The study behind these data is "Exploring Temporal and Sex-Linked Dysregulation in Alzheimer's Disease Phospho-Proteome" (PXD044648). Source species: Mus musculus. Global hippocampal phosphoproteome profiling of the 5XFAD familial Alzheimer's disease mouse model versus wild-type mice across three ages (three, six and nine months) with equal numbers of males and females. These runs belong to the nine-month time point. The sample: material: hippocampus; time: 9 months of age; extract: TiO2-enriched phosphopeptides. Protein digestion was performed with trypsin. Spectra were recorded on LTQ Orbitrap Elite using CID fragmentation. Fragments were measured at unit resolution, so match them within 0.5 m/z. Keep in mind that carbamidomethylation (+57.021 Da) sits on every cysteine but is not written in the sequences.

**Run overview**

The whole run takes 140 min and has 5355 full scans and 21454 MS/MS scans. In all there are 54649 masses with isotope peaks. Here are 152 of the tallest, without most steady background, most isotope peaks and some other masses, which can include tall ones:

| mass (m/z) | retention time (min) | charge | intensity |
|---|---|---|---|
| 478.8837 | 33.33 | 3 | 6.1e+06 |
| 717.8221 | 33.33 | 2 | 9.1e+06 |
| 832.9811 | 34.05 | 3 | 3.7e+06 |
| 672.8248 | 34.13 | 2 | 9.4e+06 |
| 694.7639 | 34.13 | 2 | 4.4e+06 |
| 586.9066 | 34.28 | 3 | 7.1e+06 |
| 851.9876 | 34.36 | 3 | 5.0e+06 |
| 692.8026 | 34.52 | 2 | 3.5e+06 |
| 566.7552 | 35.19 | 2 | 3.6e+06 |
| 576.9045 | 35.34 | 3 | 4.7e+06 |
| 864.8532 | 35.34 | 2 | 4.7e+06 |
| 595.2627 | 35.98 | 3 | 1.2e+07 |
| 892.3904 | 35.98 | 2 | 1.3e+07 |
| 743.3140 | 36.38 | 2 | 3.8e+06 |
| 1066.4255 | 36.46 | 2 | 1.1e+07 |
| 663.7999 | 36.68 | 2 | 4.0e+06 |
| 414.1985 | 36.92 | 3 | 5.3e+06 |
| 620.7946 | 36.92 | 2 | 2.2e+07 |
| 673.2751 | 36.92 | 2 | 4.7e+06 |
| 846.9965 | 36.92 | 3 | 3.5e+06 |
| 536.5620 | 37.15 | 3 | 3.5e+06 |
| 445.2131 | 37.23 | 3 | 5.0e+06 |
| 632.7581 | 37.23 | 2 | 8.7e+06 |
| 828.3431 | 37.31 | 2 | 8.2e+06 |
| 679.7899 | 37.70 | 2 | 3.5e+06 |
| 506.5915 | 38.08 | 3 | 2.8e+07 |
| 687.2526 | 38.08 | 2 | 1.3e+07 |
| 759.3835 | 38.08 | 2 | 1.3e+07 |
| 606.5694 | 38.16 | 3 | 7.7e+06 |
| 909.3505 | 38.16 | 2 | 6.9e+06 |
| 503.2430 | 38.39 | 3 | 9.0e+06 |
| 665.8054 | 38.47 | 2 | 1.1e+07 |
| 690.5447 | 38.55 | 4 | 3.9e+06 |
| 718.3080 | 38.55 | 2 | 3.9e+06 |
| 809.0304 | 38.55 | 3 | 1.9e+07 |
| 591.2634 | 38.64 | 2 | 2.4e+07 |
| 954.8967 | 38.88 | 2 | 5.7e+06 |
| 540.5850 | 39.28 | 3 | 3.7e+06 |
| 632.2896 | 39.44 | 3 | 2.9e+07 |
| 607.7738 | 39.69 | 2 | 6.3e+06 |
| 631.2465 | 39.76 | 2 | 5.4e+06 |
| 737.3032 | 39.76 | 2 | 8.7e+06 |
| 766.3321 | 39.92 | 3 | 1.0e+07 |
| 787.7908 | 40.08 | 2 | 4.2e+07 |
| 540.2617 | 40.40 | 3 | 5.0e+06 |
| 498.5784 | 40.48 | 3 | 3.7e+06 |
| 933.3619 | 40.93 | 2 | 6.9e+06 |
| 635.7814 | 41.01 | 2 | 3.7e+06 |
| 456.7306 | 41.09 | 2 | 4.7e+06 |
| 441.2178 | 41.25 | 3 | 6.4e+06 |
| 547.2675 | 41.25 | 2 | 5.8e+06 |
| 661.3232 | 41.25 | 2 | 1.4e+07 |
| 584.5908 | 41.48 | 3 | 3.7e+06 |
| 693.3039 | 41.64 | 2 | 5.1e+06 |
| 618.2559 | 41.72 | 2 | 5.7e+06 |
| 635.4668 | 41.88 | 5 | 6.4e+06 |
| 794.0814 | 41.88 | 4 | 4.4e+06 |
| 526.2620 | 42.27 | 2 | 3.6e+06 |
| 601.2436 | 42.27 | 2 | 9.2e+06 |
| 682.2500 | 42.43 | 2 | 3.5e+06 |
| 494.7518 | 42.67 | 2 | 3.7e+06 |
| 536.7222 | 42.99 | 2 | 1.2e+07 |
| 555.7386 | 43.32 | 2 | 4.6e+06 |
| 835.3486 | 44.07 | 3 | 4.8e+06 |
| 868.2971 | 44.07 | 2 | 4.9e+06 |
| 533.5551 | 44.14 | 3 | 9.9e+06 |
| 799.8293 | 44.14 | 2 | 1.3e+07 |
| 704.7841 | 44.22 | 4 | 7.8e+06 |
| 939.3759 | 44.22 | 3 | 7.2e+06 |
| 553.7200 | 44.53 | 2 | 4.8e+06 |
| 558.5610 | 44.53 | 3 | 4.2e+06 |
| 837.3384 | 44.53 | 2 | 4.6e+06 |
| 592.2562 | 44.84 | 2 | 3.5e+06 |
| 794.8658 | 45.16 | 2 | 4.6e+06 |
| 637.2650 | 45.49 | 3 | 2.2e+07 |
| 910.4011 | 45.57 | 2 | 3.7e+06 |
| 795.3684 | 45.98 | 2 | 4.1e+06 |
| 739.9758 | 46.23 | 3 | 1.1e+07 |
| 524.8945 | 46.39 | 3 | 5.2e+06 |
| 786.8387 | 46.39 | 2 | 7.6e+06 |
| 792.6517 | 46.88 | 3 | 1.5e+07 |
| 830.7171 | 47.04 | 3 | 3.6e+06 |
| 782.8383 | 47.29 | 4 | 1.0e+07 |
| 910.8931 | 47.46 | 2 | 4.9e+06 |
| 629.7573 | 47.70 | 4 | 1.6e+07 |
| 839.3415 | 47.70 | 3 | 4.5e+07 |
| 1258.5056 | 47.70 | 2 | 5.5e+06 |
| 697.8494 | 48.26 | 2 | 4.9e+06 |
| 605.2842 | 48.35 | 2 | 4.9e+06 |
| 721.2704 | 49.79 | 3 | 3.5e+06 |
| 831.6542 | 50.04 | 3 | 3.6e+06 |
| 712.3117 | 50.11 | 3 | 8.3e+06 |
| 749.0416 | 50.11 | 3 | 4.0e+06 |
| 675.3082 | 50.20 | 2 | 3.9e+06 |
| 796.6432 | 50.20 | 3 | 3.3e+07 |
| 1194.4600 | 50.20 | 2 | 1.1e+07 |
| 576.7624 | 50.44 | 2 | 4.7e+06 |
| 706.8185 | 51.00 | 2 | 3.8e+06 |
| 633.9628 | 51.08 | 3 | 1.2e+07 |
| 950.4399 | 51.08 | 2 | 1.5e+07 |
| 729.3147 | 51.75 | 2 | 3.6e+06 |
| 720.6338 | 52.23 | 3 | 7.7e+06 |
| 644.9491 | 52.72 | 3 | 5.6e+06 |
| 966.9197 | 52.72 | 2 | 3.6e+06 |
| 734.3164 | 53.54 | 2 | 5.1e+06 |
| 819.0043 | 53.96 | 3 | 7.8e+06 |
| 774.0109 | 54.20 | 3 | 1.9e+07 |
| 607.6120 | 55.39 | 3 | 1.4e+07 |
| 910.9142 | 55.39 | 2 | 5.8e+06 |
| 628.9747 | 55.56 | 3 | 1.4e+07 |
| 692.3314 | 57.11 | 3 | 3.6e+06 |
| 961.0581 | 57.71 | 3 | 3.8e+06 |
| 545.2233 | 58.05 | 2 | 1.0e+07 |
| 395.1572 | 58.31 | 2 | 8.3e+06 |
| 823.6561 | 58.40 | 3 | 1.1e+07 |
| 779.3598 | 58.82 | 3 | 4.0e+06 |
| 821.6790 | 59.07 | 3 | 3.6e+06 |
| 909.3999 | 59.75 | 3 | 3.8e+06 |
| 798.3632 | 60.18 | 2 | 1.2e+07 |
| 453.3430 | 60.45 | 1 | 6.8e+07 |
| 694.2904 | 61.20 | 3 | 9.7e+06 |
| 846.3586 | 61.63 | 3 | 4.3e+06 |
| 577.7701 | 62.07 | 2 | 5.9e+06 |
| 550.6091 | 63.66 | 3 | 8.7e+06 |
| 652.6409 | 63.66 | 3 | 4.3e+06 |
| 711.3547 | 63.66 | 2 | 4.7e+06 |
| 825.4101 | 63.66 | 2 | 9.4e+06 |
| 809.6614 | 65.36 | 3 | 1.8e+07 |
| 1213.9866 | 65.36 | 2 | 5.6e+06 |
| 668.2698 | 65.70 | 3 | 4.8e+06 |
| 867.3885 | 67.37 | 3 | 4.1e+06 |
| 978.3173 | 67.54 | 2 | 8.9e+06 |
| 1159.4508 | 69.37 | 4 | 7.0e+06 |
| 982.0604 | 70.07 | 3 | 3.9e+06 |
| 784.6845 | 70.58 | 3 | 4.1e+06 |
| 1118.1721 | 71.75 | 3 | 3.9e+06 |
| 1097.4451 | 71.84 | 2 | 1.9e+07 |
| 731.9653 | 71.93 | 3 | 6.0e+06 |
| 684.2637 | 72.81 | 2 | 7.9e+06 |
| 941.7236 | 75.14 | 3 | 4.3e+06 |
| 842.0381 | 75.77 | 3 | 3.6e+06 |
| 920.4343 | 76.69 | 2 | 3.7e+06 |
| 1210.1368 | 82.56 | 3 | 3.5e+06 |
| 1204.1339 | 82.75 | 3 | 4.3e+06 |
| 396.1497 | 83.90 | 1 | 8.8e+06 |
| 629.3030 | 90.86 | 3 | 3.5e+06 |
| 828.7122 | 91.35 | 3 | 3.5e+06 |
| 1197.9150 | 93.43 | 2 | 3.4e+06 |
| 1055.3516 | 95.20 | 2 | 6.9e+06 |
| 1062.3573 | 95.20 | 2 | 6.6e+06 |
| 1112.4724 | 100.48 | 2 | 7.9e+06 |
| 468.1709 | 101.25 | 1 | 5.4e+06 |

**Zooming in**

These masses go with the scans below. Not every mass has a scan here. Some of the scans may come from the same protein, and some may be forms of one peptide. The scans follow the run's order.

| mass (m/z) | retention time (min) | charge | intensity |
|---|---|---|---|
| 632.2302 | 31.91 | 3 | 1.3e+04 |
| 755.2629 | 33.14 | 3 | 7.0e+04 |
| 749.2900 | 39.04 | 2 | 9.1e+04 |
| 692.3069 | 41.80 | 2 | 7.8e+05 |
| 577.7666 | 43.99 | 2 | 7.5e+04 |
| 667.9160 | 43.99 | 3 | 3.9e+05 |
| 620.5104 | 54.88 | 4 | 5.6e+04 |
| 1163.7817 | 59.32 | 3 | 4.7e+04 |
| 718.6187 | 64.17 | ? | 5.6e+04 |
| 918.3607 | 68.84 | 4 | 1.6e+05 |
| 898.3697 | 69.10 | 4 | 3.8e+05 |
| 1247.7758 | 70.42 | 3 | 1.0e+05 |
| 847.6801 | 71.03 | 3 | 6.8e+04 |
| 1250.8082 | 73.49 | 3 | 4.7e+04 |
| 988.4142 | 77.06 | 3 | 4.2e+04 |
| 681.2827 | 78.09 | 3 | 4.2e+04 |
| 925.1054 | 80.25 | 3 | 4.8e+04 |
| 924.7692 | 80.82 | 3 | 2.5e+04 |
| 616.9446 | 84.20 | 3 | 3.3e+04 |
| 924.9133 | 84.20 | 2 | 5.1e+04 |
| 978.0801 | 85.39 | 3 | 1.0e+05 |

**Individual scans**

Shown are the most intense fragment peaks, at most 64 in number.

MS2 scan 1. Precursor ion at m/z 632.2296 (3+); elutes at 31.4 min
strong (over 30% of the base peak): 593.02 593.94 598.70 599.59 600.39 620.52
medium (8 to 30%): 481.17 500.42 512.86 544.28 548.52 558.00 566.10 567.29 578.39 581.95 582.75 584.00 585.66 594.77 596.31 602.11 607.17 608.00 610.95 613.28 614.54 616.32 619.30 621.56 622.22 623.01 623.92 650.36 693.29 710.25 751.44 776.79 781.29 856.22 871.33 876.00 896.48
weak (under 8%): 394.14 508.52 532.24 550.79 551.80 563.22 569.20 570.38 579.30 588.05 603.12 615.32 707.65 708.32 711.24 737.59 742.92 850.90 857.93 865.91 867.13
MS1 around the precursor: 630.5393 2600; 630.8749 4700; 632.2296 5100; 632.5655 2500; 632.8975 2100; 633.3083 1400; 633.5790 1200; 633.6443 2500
Likeliest peptide: RDTDS[Phospho]DTQDANDSSCK 60%; else RDT[Phospho]DSDTQDANDSSCK 25%; else RDTDSDT[Phospho]QDANDSSCK 10%
The site of the modification is ambiguous.
What each peak is under the best match:
* 599.59 = prec-H3PO4^3+
* 620.52 = y11^2+
* 593.02 = b10^2+
* 710.25 = y6
* 596.31 = y5
* 558.00 = b9^2+
* 544.28 = b10-H3PO4^2+
* 781.29 = y7
* 512.86 = y9^2+
* 650.36 = b11^2+
* 500.42 = b8^2+
* 896.48 = y8
* 871.33 = b7
* 481.17 = y4
* 751.44 = b13^2+
* 707.65 = b12^2+
* 394.14 = y3
* 711.24 = y6 isotope
* 563.22 = y10^2+

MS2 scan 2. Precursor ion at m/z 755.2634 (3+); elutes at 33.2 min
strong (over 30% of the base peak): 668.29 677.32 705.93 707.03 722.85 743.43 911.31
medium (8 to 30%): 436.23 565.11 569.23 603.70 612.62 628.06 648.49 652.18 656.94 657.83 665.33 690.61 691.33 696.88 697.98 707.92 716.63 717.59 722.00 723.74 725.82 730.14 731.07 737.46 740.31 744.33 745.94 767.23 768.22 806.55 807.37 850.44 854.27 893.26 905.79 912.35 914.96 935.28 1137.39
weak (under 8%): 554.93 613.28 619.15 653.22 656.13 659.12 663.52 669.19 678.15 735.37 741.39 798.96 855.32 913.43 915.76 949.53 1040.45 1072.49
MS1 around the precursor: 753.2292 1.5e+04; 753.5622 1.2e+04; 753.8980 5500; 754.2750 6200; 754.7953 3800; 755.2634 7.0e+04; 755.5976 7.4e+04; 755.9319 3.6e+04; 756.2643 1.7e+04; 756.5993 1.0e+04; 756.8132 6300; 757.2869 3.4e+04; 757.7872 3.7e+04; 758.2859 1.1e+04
Likeliest peptide: AEGHSDEES[Phospho]DSEGSDSESSSR 60%; else AEGHS[Phospho]DEESDSEGSDSESSSR 30%; else AEGHSDEESDS[Phospho]EGSDSESSSR 10%
The site of the modification is ambiguous.
What each peak is under the best match:
* 705.93 = b13^2+
* 677.32 = b12^2+
* 911.31 = y9
* 722.85 = prec-H3PO4^3+
* 668.29 = b12-H2O^2+
* 740.31 = b14-H2O^2+
* 767.23 = y7
* 806.55 = b15^2+
* 436.23 = y4
* 656.94 = b13-H3PO4^2+
* 912.35 = y9 isotope
* 914.96 = b17^2+
* 652.18 = y6
* 905.79 = b17-H2O^2+
* 569.23 = b10^2+ or a6
* 854.27 = y8
* 565.11 = y5
* 850.44 = b16^2+
* 935.28 = y17^2+
* 893.26 = y9-H2O
* 603.70 = b11-H2O^2+
* 768.22 = y7 isotope
* 1137.39 = b10
* 1040.45 = y10
* 653.22 = y6 isotope

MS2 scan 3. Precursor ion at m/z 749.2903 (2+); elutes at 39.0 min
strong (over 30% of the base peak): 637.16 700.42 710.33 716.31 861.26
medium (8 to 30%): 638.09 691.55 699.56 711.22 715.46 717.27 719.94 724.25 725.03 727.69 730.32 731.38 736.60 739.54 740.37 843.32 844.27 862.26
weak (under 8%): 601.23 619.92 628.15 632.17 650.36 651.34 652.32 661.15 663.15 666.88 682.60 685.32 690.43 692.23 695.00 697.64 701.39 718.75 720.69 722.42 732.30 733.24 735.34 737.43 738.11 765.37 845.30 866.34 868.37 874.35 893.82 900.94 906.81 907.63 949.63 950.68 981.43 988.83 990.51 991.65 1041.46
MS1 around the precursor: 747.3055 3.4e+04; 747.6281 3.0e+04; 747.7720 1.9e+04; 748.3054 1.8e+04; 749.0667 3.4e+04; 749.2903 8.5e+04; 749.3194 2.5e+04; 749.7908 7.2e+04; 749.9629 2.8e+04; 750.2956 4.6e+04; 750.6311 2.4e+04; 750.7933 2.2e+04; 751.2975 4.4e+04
Likeliest peptide: TSDVNDTQPPQS[Phospho]E 90%
What each peak is:
* 637.16 = y5
* 861.26 = b8
* 700.42 = prec-H3PO4^2+
* 716.31 = b7-NH3
* 862.26 = b8 isotope
* 843.32 = b8-H2O
* 638.09 = y5 isotope
* 866.34 = y7
* 765.37 = y6
* 632.17 = b6
* 981.43 = y8

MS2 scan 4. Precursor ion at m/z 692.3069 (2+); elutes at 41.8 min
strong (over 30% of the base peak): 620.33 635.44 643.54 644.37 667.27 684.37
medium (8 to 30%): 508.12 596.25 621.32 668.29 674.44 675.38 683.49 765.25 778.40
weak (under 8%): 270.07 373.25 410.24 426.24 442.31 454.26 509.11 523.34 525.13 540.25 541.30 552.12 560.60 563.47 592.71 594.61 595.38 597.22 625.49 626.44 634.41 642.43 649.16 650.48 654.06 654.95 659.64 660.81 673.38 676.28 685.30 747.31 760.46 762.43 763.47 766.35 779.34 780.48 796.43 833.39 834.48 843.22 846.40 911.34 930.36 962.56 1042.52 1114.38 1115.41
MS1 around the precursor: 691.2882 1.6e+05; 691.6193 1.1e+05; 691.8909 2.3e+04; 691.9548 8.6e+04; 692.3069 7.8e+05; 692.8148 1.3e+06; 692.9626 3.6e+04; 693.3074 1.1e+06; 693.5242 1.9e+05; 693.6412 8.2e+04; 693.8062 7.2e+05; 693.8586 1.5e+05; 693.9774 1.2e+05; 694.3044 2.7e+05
Likeliest peptide: RLPSS[Phospho]PASPS[Phospho]PK 55%; else RLPSSPAS[Phospho]PS[Phospho]PK 40%
The site of the modification is ambiguous.
What each peak is under the best match:
* 643.54 = prec-H3PO4^2+
* 620.33 = b6-H3PO4
* 683.49 = prec-H2O^2+
* 778.40 = b8-H3PO4
* 508.12 = y4
* 1114.38 = y10
* 454.26 = b4
* 779.34 = b8-H3PO4 isotope
* 523.34 = b5-H3PO4
* 930.36 = y8
* 649.16 = y6-NH3
* 270.07 = b2
* 410.24 = y4-H3PO4
* 1115.41 = y10 isotope
* 509.11 = y4 isotope
* 1042.52 = b10-H3PO4

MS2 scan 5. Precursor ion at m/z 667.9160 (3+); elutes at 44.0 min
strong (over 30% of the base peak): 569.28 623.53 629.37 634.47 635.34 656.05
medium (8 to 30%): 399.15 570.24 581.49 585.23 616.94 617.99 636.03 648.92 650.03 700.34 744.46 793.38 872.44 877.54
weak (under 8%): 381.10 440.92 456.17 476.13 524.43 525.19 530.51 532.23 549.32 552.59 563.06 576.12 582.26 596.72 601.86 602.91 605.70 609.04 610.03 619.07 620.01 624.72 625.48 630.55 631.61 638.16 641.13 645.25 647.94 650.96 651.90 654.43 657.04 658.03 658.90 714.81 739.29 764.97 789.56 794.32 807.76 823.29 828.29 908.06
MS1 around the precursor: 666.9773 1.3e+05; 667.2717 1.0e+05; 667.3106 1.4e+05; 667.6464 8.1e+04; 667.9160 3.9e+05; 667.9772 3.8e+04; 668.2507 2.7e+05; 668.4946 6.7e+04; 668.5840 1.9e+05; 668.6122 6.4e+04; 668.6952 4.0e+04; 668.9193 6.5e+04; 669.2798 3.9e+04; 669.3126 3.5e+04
Likeliest peptide: EEGTGES[Phospho]AGGS[Phospho]PARS[Phospho]LTR 55%; else EEGTGES[Phospho]AGGS[Phospho]PARSLT[Phospho]R 35%; else EEGTGES[Phospho]AGGSPARS[Phospho]LT[Phospho]R 5%
The site of the modification is ambiguous.
What each peak is under the best match:
* 581.49 = y10^2+
* 793.38 = y14^2+
* 700.34 = y12^2+
* 399.15 = b4-H2O
* 872.44 = y16^2+
* 744.46 = y14-H3PO4^2+
* 616.94 = y11^2+
* 585.23 = b6-H2O

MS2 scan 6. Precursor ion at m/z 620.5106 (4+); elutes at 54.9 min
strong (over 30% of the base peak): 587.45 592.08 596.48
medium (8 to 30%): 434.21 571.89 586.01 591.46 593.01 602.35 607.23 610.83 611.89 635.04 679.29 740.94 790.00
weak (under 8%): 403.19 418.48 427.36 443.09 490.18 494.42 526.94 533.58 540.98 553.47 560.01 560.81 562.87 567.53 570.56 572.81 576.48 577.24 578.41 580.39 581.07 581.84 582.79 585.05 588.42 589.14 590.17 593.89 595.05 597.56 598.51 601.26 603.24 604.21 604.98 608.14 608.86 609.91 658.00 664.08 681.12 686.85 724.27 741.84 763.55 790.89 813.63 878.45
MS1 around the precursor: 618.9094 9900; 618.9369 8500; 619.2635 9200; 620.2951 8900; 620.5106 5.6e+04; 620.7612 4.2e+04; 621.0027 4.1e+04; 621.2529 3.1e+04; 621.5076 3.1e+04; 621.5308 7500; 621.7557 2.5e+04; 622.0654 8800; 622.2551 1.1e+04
Likeliest peptide: AS[Phospho]PALGSGHHDGSGDSLEM[Oxidation]SSLDR 55%; else ASPALGSGHHDGSGDS[Phospho]LEM[Oxidation]SSLDR 15%; else ASPALGSGHHDGS[Phospho]GDSLEM[Oxidation]SSLDR 10%; else ASPALGS[Phospho]GHHDGSGDSLEM[Oxidation]SSLDR 10%
The site of the modification is ambiguous.
What each peak is under the best match:
* 596.48 = prec-H3PO4^4+
* 586.01 = b18^3+
* 635.04 = y18^3+ or b19^3+
* 607.23 = b14-H3PO4^2+
* 724.27 = y6
* 490.18 = y4
* 403.19 = y3

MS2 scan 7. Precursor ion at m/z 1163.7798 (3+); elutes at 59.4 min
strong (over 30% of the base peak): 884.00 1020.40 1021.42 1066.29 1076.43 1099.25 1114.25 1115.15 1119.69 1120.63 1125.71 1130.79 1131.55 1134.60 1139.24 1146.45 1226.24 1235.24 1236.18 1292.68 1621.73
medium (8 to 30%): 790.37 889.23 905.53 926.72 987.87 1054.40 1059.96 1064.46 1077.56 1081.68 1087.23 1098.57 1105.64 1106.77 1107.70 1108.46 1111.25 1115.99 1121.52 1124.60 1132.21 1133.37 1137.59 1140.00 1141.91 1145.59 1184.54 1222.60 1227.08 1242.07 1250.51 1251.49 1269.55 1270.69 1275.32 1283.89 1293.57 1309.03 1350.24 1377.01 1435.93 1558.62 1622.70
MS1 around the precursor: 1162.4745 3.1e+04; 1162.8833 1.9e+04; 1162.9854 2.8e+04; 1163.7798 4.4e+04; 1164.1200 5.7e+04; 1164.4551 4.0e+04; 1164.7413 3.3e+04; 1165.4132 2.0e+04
Likeliest peptide: DLGHPVEEEDESGDQEDDDDEIDDGDKDQDI isolated at M+1 85%; else none of these 15%
What each peak is:
* 1114.25 = b20^2+
* 1235.24 = b22^2+
* 1020.40 = y9
* 884.00 = b16^2+
* 1292.68 = b23^2+
* 1076.43 = y19^2+
* 1021.42 = y9 isotope
* 1621.73 = b29^2+
* 905.53 = y8
* 1250.51 = b11
* 1251.49 = b11 isotope
* 1184.54 = y21^2+
* 1350.24 = b24^2+
* 1435.93 = b26^2+ or y25^2+
* 1242.07 = y22^2+
* 790.37 = y7
* 926.72 = y16^2+

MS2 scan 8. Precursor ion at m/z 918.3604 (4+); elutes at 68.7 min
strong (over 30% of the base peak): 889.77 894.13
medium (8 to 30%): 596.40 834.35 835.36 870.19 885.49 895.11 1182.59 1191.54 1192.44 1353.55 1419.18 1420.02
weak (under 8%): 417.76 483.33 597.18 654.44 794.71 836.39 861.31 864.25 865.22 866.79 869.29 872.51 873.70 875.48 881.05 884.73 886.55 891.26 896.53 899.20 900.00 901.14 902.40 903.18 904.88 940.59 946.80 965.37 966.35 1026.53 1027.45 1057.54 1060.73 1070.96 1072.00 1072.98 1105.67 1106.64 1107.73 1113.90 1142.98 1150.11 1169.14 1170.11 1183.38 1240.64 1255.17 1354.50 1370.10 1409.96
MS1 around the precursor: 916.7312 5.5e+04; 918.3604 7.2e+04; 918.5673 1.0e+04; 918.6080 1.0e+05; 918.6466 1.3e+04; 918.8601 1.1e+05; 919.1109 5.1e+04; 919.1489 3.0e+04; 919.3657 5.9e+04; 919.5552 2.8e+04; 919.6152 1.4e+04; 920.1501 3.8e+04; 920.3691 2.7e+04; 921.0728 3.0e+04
Likeliest peptide: GPSSQEDESGGLEDS[Phospho]PDRGACST[Phospho]PEMPQFESVK 20%; else GPSSQEDESGGLEDS[Phospho]PDRGACS[Phospho]TPEMPQFESVK 10%; else GPSS[Phospho]QEDESGGLEDS[Phospho]PDRGACSTPEMPQFESVK 10%; else GPS[Phospho]SQEDESGGLEDS[Phospho]PDRGACSTPEMPQFESVK 10%; else none of these 50%
The site of the modification is ambiguous.
What each peak is under the best match:
* 894.13 = prec-H3PO4^4+
* 834.35 = y7
* 1191.54 = y10
* 596.40 = y10^2+
* 1192.44 = y10 isotope
* 1353.55 = b25^2+
* 1419.18 = b26^2+
* 965.37 = y8
* 1026.53 = b20^2+
* 966.35 = y8 isotope
* 1370.10 = b26-H3PO4^2+
* 1057.54 = b21-H3PO4^2+

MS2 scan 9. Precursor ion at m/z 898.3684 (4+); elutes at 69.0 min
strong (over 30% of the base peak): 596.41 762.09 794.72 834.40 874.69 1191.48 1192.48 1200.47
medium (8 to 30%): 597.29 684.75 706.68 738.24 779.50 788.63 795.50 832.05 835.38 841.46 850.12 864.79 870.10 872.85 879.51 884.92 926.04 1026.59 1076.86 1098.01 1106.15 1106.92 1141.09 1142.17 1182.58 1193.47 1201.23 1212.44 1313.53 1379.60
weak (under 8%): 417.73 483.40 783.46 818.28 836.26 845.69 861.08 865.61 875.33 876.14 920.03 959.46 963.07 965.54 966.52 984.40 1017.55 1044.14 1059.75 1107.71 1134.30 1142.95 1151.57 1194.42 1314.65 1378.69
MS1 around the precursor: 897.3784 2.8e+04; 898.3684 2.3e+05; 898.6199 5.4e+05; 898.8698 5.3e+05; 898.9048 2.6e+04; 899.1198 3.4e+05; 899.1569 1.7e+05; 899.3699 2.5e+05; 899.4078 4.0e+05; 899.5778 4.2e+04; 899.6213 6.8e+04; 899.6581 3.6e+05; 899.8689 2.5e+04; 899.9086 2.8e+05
Likeliest peptide: GPSS[Phospho]QEDESGGLEDSPDRGACSTPEMPQFESVK 20%; else GPSSQEDESGGLEDS[Phospho]PDRGACSTPEMPQFESVK 15%; else GPS[Phospho]SQEDESGGLEDSPDRGACSTPEMPQFESVK 15%; else GPSSQEDES[Phospho]GGLEDSPDRGACSTPEMPQFESVK 5%; else none of these 45%
The site of the modification is ambiguous.
What each peak is under the best match:
* 1191.48 = y10
* 596.41 = y10^2+
* 1200.47 = b23^2+
* 1192.48 = y10 isotope
* 834.40 = y7
* 1026.59 = b20^2+
* 1313.53 = b25^2+
* 1141.09 = b22-H2O^2+
* 1379.60 = y12
* 417.73 = y7^2+
* 875.33 = b17-H2O^2+
* 1151.57 = b23-H3PO4^2+
* 483.40 = y8^2+
* 1378.69 = b27-H3PO4^2+
* 1017.55 = b20-H2O^2+
* 965.54 = y8

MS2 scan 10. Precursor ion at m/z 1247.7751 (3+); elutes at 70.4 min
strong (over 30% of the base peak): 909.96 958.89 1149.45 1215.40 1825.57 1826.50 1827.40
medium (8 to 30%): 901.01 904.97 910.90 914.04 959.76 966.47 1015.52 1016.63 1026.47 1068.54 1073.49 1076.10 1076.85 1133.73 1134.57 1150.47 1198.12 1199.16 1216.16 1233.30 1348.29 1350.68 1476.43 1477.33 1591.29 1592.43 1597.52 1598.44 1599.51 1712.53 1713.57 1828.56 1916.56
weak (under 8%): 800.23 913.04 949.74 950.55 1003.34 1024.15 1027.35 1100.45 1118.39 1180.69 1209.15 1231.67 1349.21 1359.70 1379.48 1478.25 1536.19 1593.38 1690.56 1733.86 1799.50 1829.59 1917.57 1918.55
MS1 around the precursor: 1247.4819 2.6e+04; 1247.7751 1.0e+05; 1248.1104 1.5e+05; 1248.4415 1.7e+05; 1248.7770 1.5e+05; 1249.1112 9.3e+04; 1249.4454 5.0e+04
Likeliest peptide: FSEM[Oxidation]MDHMGGDEDVDLPEVDGADDDSQDS[Phospho]DDEK 25%; else FSEMMDHM[Oxidation]GGDEDVDLPEVDGADDDSQDS[Phospho]DDEK 25%; else FSEMM[Oxidation]DHMGGDEDVDLPEVDGADDDSQDS[Phospho]DDEK 25%; else FSEM[Oxidation]MDHMGGDEDVDLPEVDGADDDS[Phospho]QDSDDEK 10%
The site of the modification is ambiguous.
What each peak is under the best match:
* 958.89 = y17^2+
* 1215.40 = prec-H3PO4^3+
* 1825.57 = b16
* 1826.50 = b16 isotope
* 909.96 = y17-H3PO4^2+ or y16^2+
* 1015.52 = y18^2+
* 1476.43 = y13
* 1076.10 = b19^2+
* 1591.29 = y14
* 1233.30 = y10
* 1477.33 = y13 isotope
* 1597.52 = b14
* 1592.43 = y14 isotope
* 1133.73 = b20^2+
* 966.47 = y18-H3PO4^2+
* 1598.44 = b14 isotope
* 1348.29 = y11
* 1916.56 = y17
* 1712.53 = b15
* 1026.47 = b18^2+
* 1349.21 = y11 isotope
* 1003.34 = y8
* 1690.56 = y15
* 1917.57 = y17 isotope
* 949.74 = y17-H2O^2+
* 1118.39 = y9

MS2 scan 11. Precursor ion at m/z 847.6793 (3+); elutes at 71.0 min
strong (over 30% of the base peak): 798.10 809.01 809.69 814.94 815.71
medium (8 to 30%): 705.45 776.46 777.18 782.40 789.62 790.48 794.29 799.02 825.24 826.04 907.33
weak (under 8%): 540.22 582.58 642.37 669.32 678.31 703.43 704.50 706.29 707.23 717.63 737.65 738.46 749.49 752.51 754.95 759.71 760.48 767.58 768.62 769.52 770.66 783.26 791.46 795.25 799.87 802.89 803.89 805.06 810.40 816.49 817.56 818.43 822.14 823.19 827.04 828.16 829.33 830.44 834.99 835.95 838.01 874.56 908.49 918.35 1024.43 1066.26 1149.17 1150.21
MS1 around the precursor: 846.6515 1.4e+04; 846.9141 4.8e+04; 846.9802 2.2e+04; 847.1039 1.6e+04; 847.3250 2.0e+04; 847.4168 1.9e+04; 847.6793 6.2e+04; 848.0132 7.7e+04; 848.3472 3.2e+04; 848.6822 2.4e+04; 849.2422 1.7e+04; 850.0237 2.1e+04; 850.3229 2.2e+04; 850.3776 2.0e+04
Likeliest peptide: RS[Phospho]S[Phospho]AGSLESNVEGSIISS[Phospho]PHMR 20%; else RSS[Phospho]AGS[Phospho]LESNVEGSIISS[Phospho]PHMR 20%; else RS[Phospho]SAGS[Phospho]LESNVEGSIISS[Phospho]PHMR 15%; else RSSAGS[Phospho]LES[Phospho]NVEGSIISS[Phospho]PHMR 10%; else none of these 35%
The site of the modification is ambiguous.
What each peak is under the best match:
* 814.94 = prec-H3PO4^3+
* 809.01 = b15-H2O^2+
* 777.18 = y6-NH3
* 907.33 = y7
* 825.24 = b16-H3PO4^2+
* 794.29 = y6
* 540.22 = y4
* 908.49 = y7 isotope
* 795.25 = y6 isotope

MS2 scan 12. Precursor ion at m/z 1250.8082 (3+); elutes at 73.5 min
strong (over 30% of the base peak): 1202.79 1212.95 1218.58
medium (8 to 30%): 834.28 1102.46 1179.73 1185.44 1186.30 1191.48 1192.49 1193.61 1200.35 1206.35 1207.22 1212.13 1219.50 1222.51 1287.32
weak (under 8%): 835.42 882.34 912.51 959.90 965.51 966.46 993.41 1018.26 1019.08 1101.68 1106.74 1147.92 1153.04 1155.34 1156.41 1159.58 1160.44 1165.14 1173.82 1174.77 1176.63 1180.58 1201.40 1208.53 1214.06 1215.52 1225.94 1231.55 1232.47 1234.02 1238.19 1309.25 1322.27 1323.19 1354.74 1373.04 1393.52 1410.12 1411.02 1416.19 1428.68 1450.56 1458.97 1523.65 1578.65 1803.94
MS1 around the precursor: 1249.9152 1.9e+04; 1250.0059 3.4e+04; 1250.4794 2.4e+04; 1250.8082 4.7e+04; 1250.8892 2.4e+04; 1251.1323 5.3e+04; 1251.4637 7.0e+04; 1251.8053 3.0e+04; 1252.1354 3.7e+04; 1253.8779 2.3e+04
Likeliest peptide: GPS[Phospho]S[Phospho]QEDESGGLEDS[Phospho]PDRGACSTPEMPQFESVK 30%; else GPSS[Phospho]QEDES[Phospho]GGLEDS[Phospho]PDRGACSTPEMPQFESVK 25%; else GPS[Phospho]SQEDES[Phospho]GGLEDS[Phospho]PDRGACSTPEMPQFESVK 25%; else none of these 20%
The site of the modification is ambiguous.
What each peak is under the best match:
* 1218.58 = prec-H3PO4^3+
* 1186.30 = b21^2+
* 1206.35 = b12-H3PO4
* 1191.48 = y10
* 1192.49 = y10 isotope
* 1207.22 = b12-H3PO4 isotope
* 834.28 = y7
* 1287.32 = b12-NH3
* 1102.46 = y19^2+
* 993.41 = b18-H3PO4^2+
* 912.51 = y16^2+
* 1410.12 = b26-H3PO4^2+
* 835.42 = y7 isotope
* 965.51 = y8
* 1159.58 = y20^2+
* 1393.52 = b25^2+
* 1309.25 = y23^2+

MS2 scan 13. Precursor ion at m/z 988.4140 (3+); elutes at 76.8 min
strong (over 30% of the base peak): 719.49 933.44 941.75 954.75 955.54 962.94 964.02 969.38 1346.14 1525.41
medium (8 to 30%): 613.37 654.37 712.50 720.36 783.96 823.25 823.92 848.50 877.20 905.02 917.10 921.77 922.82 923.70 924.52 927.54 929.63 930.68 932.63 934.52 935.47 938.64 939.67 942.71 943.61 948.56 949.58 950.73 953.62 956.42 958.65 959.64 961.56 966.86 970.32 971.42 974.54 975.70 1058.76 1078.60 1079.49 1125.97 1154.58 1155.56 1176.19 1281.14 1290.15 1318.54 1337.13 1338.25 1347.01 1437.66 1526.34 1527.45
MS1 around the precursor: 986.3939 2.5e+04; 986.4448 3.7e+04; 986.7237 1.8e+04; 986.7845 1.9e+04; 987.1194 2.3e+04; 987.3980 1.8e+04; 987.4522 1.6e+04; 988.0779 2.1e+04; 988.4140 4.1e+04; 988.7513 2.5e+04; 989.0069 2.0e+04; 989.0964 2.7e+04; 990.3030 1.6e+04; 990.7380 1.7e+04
Likeliest peptide: HSTS[Phospho]ATDEGEDGEEPGEGGNDVVDLLPR isolated at M+1 30%; else HS[Phospho]TSATDEGEDGEEPGEGGNDVVDLLPR isolated at M+1 30%; else HSTSAT[Phospho]DEGEDGEEPGEGGNDVVDLLPR isolated at M+1 15%; else HST[Phospho]SATDEGEDGEEPGEGGNDVVDLLPR isolated at M+1 15%
The site of the modification is ambiguous.
What each peak is under the best match:
* 719.49 = y14^2+
* 955.54 = prec-H3PO4^3+
* 933.44 = b18^2+
* 1346.14 = b26^2+
* 1525.41 = b14
* 1154.58 = y11
* 905.02 = b17^2+
* 1526.34 = b14 isotope
* 783.96 = y15^2+
* 924.52 = b18-H2O^2+
* 613.37 = y5
* 1155.56 = y11 isotope
* 877.20 = y17^2+
* 1125.97 = b22^2+
* 712.50 = y6
* 1437.66 = y14
* 848.50 = y16^2+

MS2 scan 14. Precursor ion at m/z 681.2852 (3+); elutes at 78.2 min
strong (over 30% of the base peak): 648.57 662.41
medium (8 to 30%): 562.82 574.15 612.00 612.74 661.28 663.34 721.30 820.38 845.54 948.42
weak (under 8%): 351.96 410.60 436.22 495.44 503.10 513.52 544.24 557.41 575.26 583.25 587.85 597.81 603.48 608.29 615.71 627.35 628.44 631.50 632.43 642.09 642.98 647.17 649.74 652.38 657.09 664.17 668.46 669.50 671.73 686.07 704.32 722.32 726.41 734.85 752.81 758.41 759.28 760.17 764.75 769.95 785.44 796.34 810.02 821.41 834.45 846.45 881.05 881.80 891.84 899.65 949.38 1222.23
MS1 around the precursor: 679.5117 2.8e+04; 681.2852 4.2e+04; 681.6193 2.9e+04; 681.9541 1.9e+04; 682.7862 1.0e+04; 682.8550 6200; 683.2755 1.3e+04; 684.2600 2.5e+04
Likeliest peptide: DKS[Phospho]DS[Phospho]ETEGLVFAQDLK 35%; else DKSDS[Phospho]ET[Phospho]EGLVFAQDLK 35%; else DKS[Phospho]DSET[Phospho]EGLVFAQDLK 30%
The site of the modification is ambiguous.
What each peak is under the best match:
* 648.57 = prec-H3PO4^3+
* 721.30 = y6
* 661.28 = b11^2+
* 562.82 = b10-H3PO4^2+
* 948.42 = b16^2+
* 612.74 = b11-H3PO4^2+
* 574.15 = y5
* 820.38 = y7
* 722.32 = y6 isotope
* 503.10 = y4
* 1222.23 = b10
* 410.60 = y7^2+
* 575.26 = y5 isotope
* 785.44 = b14-H3PO4^2+
* 821.41 = y7 isotope
* 891.84 = b15^2+

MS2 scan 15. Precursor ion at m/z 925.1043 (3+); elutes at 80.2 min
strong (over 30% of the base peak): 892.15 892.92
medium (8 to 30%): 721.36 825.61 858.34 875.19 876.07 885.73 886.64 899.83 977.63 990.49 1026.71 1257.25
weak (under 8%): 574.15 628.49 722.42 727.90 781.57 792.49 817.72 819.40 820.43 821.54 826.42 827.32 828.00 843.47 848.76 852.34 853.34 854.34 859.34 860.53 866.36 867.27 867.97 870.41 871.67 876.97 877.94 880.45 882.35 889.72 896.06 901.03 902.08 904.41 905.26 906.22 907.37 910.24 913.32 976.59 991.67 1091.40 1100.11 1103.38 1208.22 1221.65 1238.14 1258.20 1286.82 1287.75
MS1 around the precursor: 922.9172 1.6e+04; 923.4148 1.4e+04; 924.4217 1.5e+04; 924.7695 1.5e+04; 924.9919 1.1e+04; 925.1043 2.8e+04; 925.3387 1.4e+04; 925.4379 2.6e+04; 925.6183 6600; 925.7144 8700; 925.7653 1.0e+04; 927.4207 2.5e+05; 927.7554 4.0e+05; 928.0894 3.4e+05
Likeliest peptide: SLPELDRDKSDS[Phospho]ETEGLVFAQDLK isolated at M+1 50%; else SLPELDRDKS[Phospho]DSETEGLVFAQDLK isolated at M+1 30%; else S[Phospho]LPELDRDKSDSETEGLVFAQDLK isolated at M+1 15%
The site of the modification is ambiguous.
What each peak is under the best match:
* 858.34 = y22^3+
* 825.61 = y22-H3PO4^3+ or y21^3+
* 875.19 = y16-H3PO4^2+
* 721.36 = y6
* 977.63 = b18-H3PO4^2+
* 1026.71 = b18^2+
* 1257.25 = b22^2+
* 990.49 = y9
* 820.43 = y7
* 727.90 = b13-H3PO4^2+
* 821.54 = y7 isotope
* 991.67 = y9 isotope
* 871.67 = b16-H3PO4^2+
* 722.42 = y6 isotope
* 1208.22 = b22-H3PO4^2+
* 574.15 = y5

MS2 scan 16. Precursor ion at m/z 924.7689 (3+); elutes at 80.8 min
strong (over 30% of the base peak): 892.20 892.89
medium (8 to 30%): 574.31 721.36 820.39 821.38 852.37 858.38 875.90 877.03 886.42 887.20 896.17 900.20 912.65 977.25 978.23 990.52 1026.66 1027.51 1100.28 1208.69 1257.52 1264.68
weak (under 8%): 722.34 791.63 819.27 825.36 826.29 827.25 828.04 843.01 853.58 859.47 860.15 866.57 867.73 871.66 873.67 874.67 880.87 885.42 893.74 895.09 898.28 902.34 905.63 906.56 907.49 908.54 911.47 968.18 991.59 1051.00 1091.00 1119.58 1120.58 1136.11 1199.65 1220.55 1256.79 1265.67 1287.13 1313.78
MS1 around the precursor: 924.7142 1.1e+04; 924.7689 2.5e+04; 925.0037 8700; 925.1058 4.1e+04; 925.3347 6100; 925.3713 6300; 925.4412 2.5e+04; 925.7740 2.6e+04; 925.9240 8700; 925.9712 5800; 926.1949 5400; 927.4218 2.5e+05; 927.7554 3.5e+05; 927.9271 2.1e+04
Likeliest peptide: S[Phospho]LPELDRDKSDSETEGLVFAQDLK 50%; else SLPELDRDKS[Phospho]DSETEGLVFAQDLK 20%; else SLPELDRDKSDS[Phospho]ETEGLVFAQDLK 15%; else none of these 15%
The site of the modification is ambiguous.
What each peak is under the best match:
* 892.20 = prec-H3PO4^3+
* 977.25 = b17^2+ or b18-H3PO4^2+
* 721.36 = y6
* 1026.66 = b18^2+
* 820.39 = y7
* 990.52 = y9
* 1100.28 = b19^2+
* 1257.52 = b22^2+
* 574.31 = y5
* 821.38 = y7 isotope
* 1264.68 = b23-H3PO4^2+
* 722.34 = y6 isotope
* 991.59 = y9 isotope
* 843.01 = b15-H3PO4^2+
* 1199.65 = b21^2+
* 1313.78 = b23^2+
* 1220.55 = y11
* 1051.00 = b19-H3PO4^2+
* 1119.58 = y10
* 871.66 = b16-H3PO4^2+

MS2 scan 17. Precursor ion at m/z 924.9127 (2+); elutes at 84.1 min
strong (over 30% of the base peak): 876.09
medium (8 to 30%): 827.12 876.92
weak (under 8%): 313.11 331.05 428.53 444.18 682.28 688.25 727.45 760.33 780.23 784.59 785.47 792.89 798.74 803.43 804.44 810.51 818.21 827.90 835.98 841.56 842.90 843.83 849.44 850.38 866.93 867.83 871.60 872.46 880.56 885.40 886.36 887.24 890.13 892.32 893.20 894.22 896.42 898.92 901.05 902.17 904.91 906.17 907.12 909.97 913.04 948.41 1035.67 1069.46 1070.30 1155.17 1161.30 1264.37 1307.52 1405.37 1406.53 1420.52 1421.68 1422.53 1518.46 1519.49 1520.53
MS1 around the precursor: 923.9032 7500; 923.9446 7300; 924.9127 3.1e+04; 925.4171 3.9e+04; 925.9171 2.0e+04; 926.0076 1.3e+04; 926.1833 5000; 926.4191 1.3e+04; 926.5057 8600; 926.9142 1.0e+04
Likeliest peptide: S[Phospho]LDRLDS[Phospho]VDMLLPSK 99%
What each peak is:
* 876.09 = prec-H3PO4^2+
* 1518.46 = b12
* 331.05 = y3
* 1519.49 = b12 isotope
* 727.45 = y12^2+
* 1420.52 = b12-H3PO4
* 1421.68 = b12-H3PO4 isotope
* 444.18 = y4
* 780.23 = b6
* 849.44 = b7-H3PO4
* 1405.37 = b11
* 1069.46 = y9
* 1264.37 = a10
* 1406.53 = b11 isotope
* 1307.52 = b11-H3PO4
* 688.25 = y6
* 803.43 = y7
* 1161.30 = b9
* 1070.30 = y9 isotope
* 948.41 = b8-H3PO4
* 804.44 = y7 isotope
* 850.38 = b7-H3PO4 isotope
* 682.28 = b6-H3PO4

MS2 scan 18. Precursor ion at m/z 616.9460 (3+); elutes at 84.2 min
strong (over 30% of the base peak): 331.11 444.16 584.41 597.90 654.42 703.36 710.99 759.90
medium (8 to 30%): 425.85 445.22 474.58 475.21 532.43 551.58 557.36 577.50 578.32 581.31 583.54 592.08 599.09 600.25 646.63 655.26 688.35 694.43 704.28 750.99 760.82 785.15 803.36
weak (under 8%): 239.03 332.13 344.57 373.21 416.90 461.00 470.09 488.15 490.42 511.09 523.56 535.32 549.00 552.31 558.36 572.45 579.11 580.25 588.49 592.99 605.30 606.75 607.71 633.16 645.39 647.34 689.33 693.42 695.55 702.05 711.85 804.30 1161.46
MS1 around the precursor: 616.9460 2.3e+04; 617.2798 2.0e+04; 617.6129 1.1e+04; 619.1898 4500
Same neutral mass as scan 17, in a different charge state and at about the same time. Shared peaks include scan 17's b9, y3, y4, y6 and y7.
Likeliest peptide: S[Phospho]LDRLDS[Phospho]VDMLLPSK 99%
What each peak is:
* 584.41 = prec-H3PO4^3+
* 444.16 = y4
* 759.90 = b12^2+
* 654.42 = b11-H3PO4^2+
* 703.36 = b11^2+
* 597.90 = b10-H3PO4^2+
* 710.99 = b12-H3PO4^2+
* 331.11 = y3
* 557.36 = y5
* 581.31 = b9^2+
* 688.35 = y6
* 803.36 = y7
* 474.58 = b7^2+ or b8-H3PO4^2+
* 646.63 = b10^2+
* 785.15 = y13^2+
* 532.43 = b9-H3PO4^2+
* 694.43 = b11-H2O^2+
* 445.22 = y4 isotope
* 750.99 = b12-H2O^2+
* 689.33 = y6 isotope
* 558.36 = y5 isotope
* 804.30 = y7 isotope
* 1161.46 = b9
* 535.32 = y9^2+

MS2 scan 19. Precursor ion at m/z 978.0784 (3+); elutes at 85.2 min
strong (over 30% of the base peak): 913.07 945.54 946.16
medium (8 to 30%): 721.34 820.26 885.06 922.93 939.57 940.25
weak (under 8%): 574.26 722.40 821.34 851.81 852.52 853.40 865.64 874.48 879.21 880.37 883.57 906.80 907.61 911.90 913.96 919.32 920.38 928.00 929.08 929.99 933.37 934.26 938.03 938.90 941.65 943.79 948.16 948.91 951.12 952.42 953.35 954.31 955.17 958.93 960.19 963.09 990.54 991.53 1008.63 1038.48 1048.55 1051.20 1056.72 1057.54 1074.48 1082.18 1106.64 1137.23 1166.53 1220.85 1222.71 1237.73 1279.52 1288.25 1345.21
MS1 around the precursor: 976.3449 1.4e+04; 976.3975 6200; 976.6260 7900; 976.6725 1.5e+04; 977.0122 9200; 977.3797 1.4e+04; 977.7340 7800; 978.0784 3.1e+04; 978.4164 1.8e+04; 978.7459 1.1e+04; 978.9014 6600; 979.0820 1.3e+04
Likeliest peptide: S[Phospho]LPELDRDKS[Phospho]DS[Phospho]ETEGLVFAQDLK 50%; else S[Phospho]LPELDRDKSDS[Phospho]ET[Phospho]EGLVFAQDLK 15%; else S[Phospho]LPELDRDKS[Phospho]DSET[Phospho]EGLVFAQDLK 15%; else none of these 20%
The site of the modification is ambiguous.
What each peak is under the best match:
* 945.54 = prec-H3PO4^3+
* 885.06 = y22^3+
* 721.34 = y6
* 922.93 = b15-H3PO4^2+
* 820.26 = y7
* 990.54 = y9
* 1166.53 = b20-H3PO4^2+
* 933.37 = y8
* 722.40 = y6 isotope
* 1288.25 = b22-H3PO4^2+
* 821.34 = y7 isotope
* 991.53 = y9 isotope
* 574.26 = y5
* 934.26 = y8 isotope

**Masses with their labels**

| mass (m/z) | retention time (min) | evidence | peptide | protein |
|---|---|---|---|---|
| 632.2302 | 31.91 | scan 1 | RDTDS[Phospho]DTQDANDSSCK (site uncertain) | Dlgap4 |
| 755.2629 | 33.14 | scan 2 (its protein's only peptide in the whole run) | AEGHSDEES[Phospho]DSEGSDSESSSR (site uncertain) | Stk26 (rests on one peptide) |
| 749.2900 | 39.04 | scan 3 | TSDVNDTQPPQS[Phospho]E | Myh10 |
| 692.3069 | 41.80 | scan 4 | RLPSS[Phospho]PASPS[Phospho]PK (site uncertain) | Epb41l1 |
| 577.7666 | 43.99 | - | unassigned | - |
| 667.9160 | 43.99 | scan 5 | EEGTGES[Phospho]AGGS[Phospho]PARS[Phospho]LTR (site uncertain) | Snph |
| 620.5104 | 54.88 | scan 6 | AS[Phospho]PALGSGHHDGSGDSLEM[Oxidation]SSLDR (site uncertain) | Tomm70 |
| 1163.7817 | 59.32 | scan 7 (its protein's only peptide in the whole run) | DLGHPVEEEDESGDQEDDDDEIDDGDKDQDI isolated at M+1 | Uso1 (rests on one peptide) |
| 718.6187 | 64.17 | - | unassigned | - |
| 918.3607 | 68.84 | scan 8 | GPSSQEDESGGLEDS[Phospho]PDRGACST[Phospho]PEMPQFESVK (only a guess) | Epb41l1, if the peptide is right |
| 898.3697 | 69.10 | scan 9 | GPSS[Phospho]QEDESGGLEDSPDRGACSTPEMPQFESVK (only a guess) | Epb41l1, if the peptide is right |
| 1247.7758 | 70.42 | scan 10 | FSEM[Oxidation]MDHMGGDEDVDLPEVDGADDDSQDS[Phospho]DDEK (site uncertain) | Ptges3 |
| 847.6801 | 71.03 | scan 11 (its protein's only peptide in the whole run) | RS[Phospho]S[Phospho]AGSLESNVEGSIISS[Phospho]PHMR (only a guess) | Iqsec1, if the peptide is right (rests on one peptide) |
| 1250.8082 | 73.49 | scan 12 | GPS[Phospho]S[Phospho]QEDESGGLEDS[Phospho]PDRGACSTPEMPQFESVK (site uncertain) | Epb41l1 |
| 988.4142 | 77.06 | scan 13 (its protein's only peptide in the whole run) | HSTS[Phospho]ATDEGEDGEEPGEGGNDVVDLLPR isolated at M+1 (site uncertain) | Ckap5 (rests on one peptide) |
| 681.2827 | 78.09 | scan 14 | DKS[Phospho]DS[Phospho]ETEGLVFAQDLK (site uncertain) | Epb41l1 |
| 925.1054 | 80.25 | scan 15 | SLPELDRDKSDS[Phospho]ETEGLVFAQDLK isolated at M+1 (site uncertain) | Epb41l1 |
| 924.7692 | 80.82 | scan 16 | S[Phospho]LPELDRDKSDSETEGLVFAQDLK (site uncertain) | Epb41l1 |
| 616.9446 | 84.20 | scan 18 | S[Phospho]LDRLDS[Phospho]VDMLLPSK | Dlgap4 |
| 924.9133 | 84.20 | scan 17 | S[Phospho]LDRLDS[Phospho]VDMLLPSK | Dlgap4 |
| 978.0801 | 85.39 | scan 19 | S[Phospho]LPELDRDKS[Phospho]DS[Phospho]ETEGLVFAQDLK (site uncertain) | Epb41l1 |

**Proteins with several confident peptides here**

- Scans 1, 17 and 18: 2 peptides of Disks large-associated protein 4 (Dlgap4, B1AZP2). These scans cover residues 415-429 and 712-727 of its 992 residues.
- Scans 4, 12, 14, 15, 16 and 19: 4 peptides of Band 4.1-like protein 1 (Epb41l1, Q9Z2H5). These scans cover residues 537-548 and 639-695 of its 879 residues. Scans 8 and 9 may belong here too.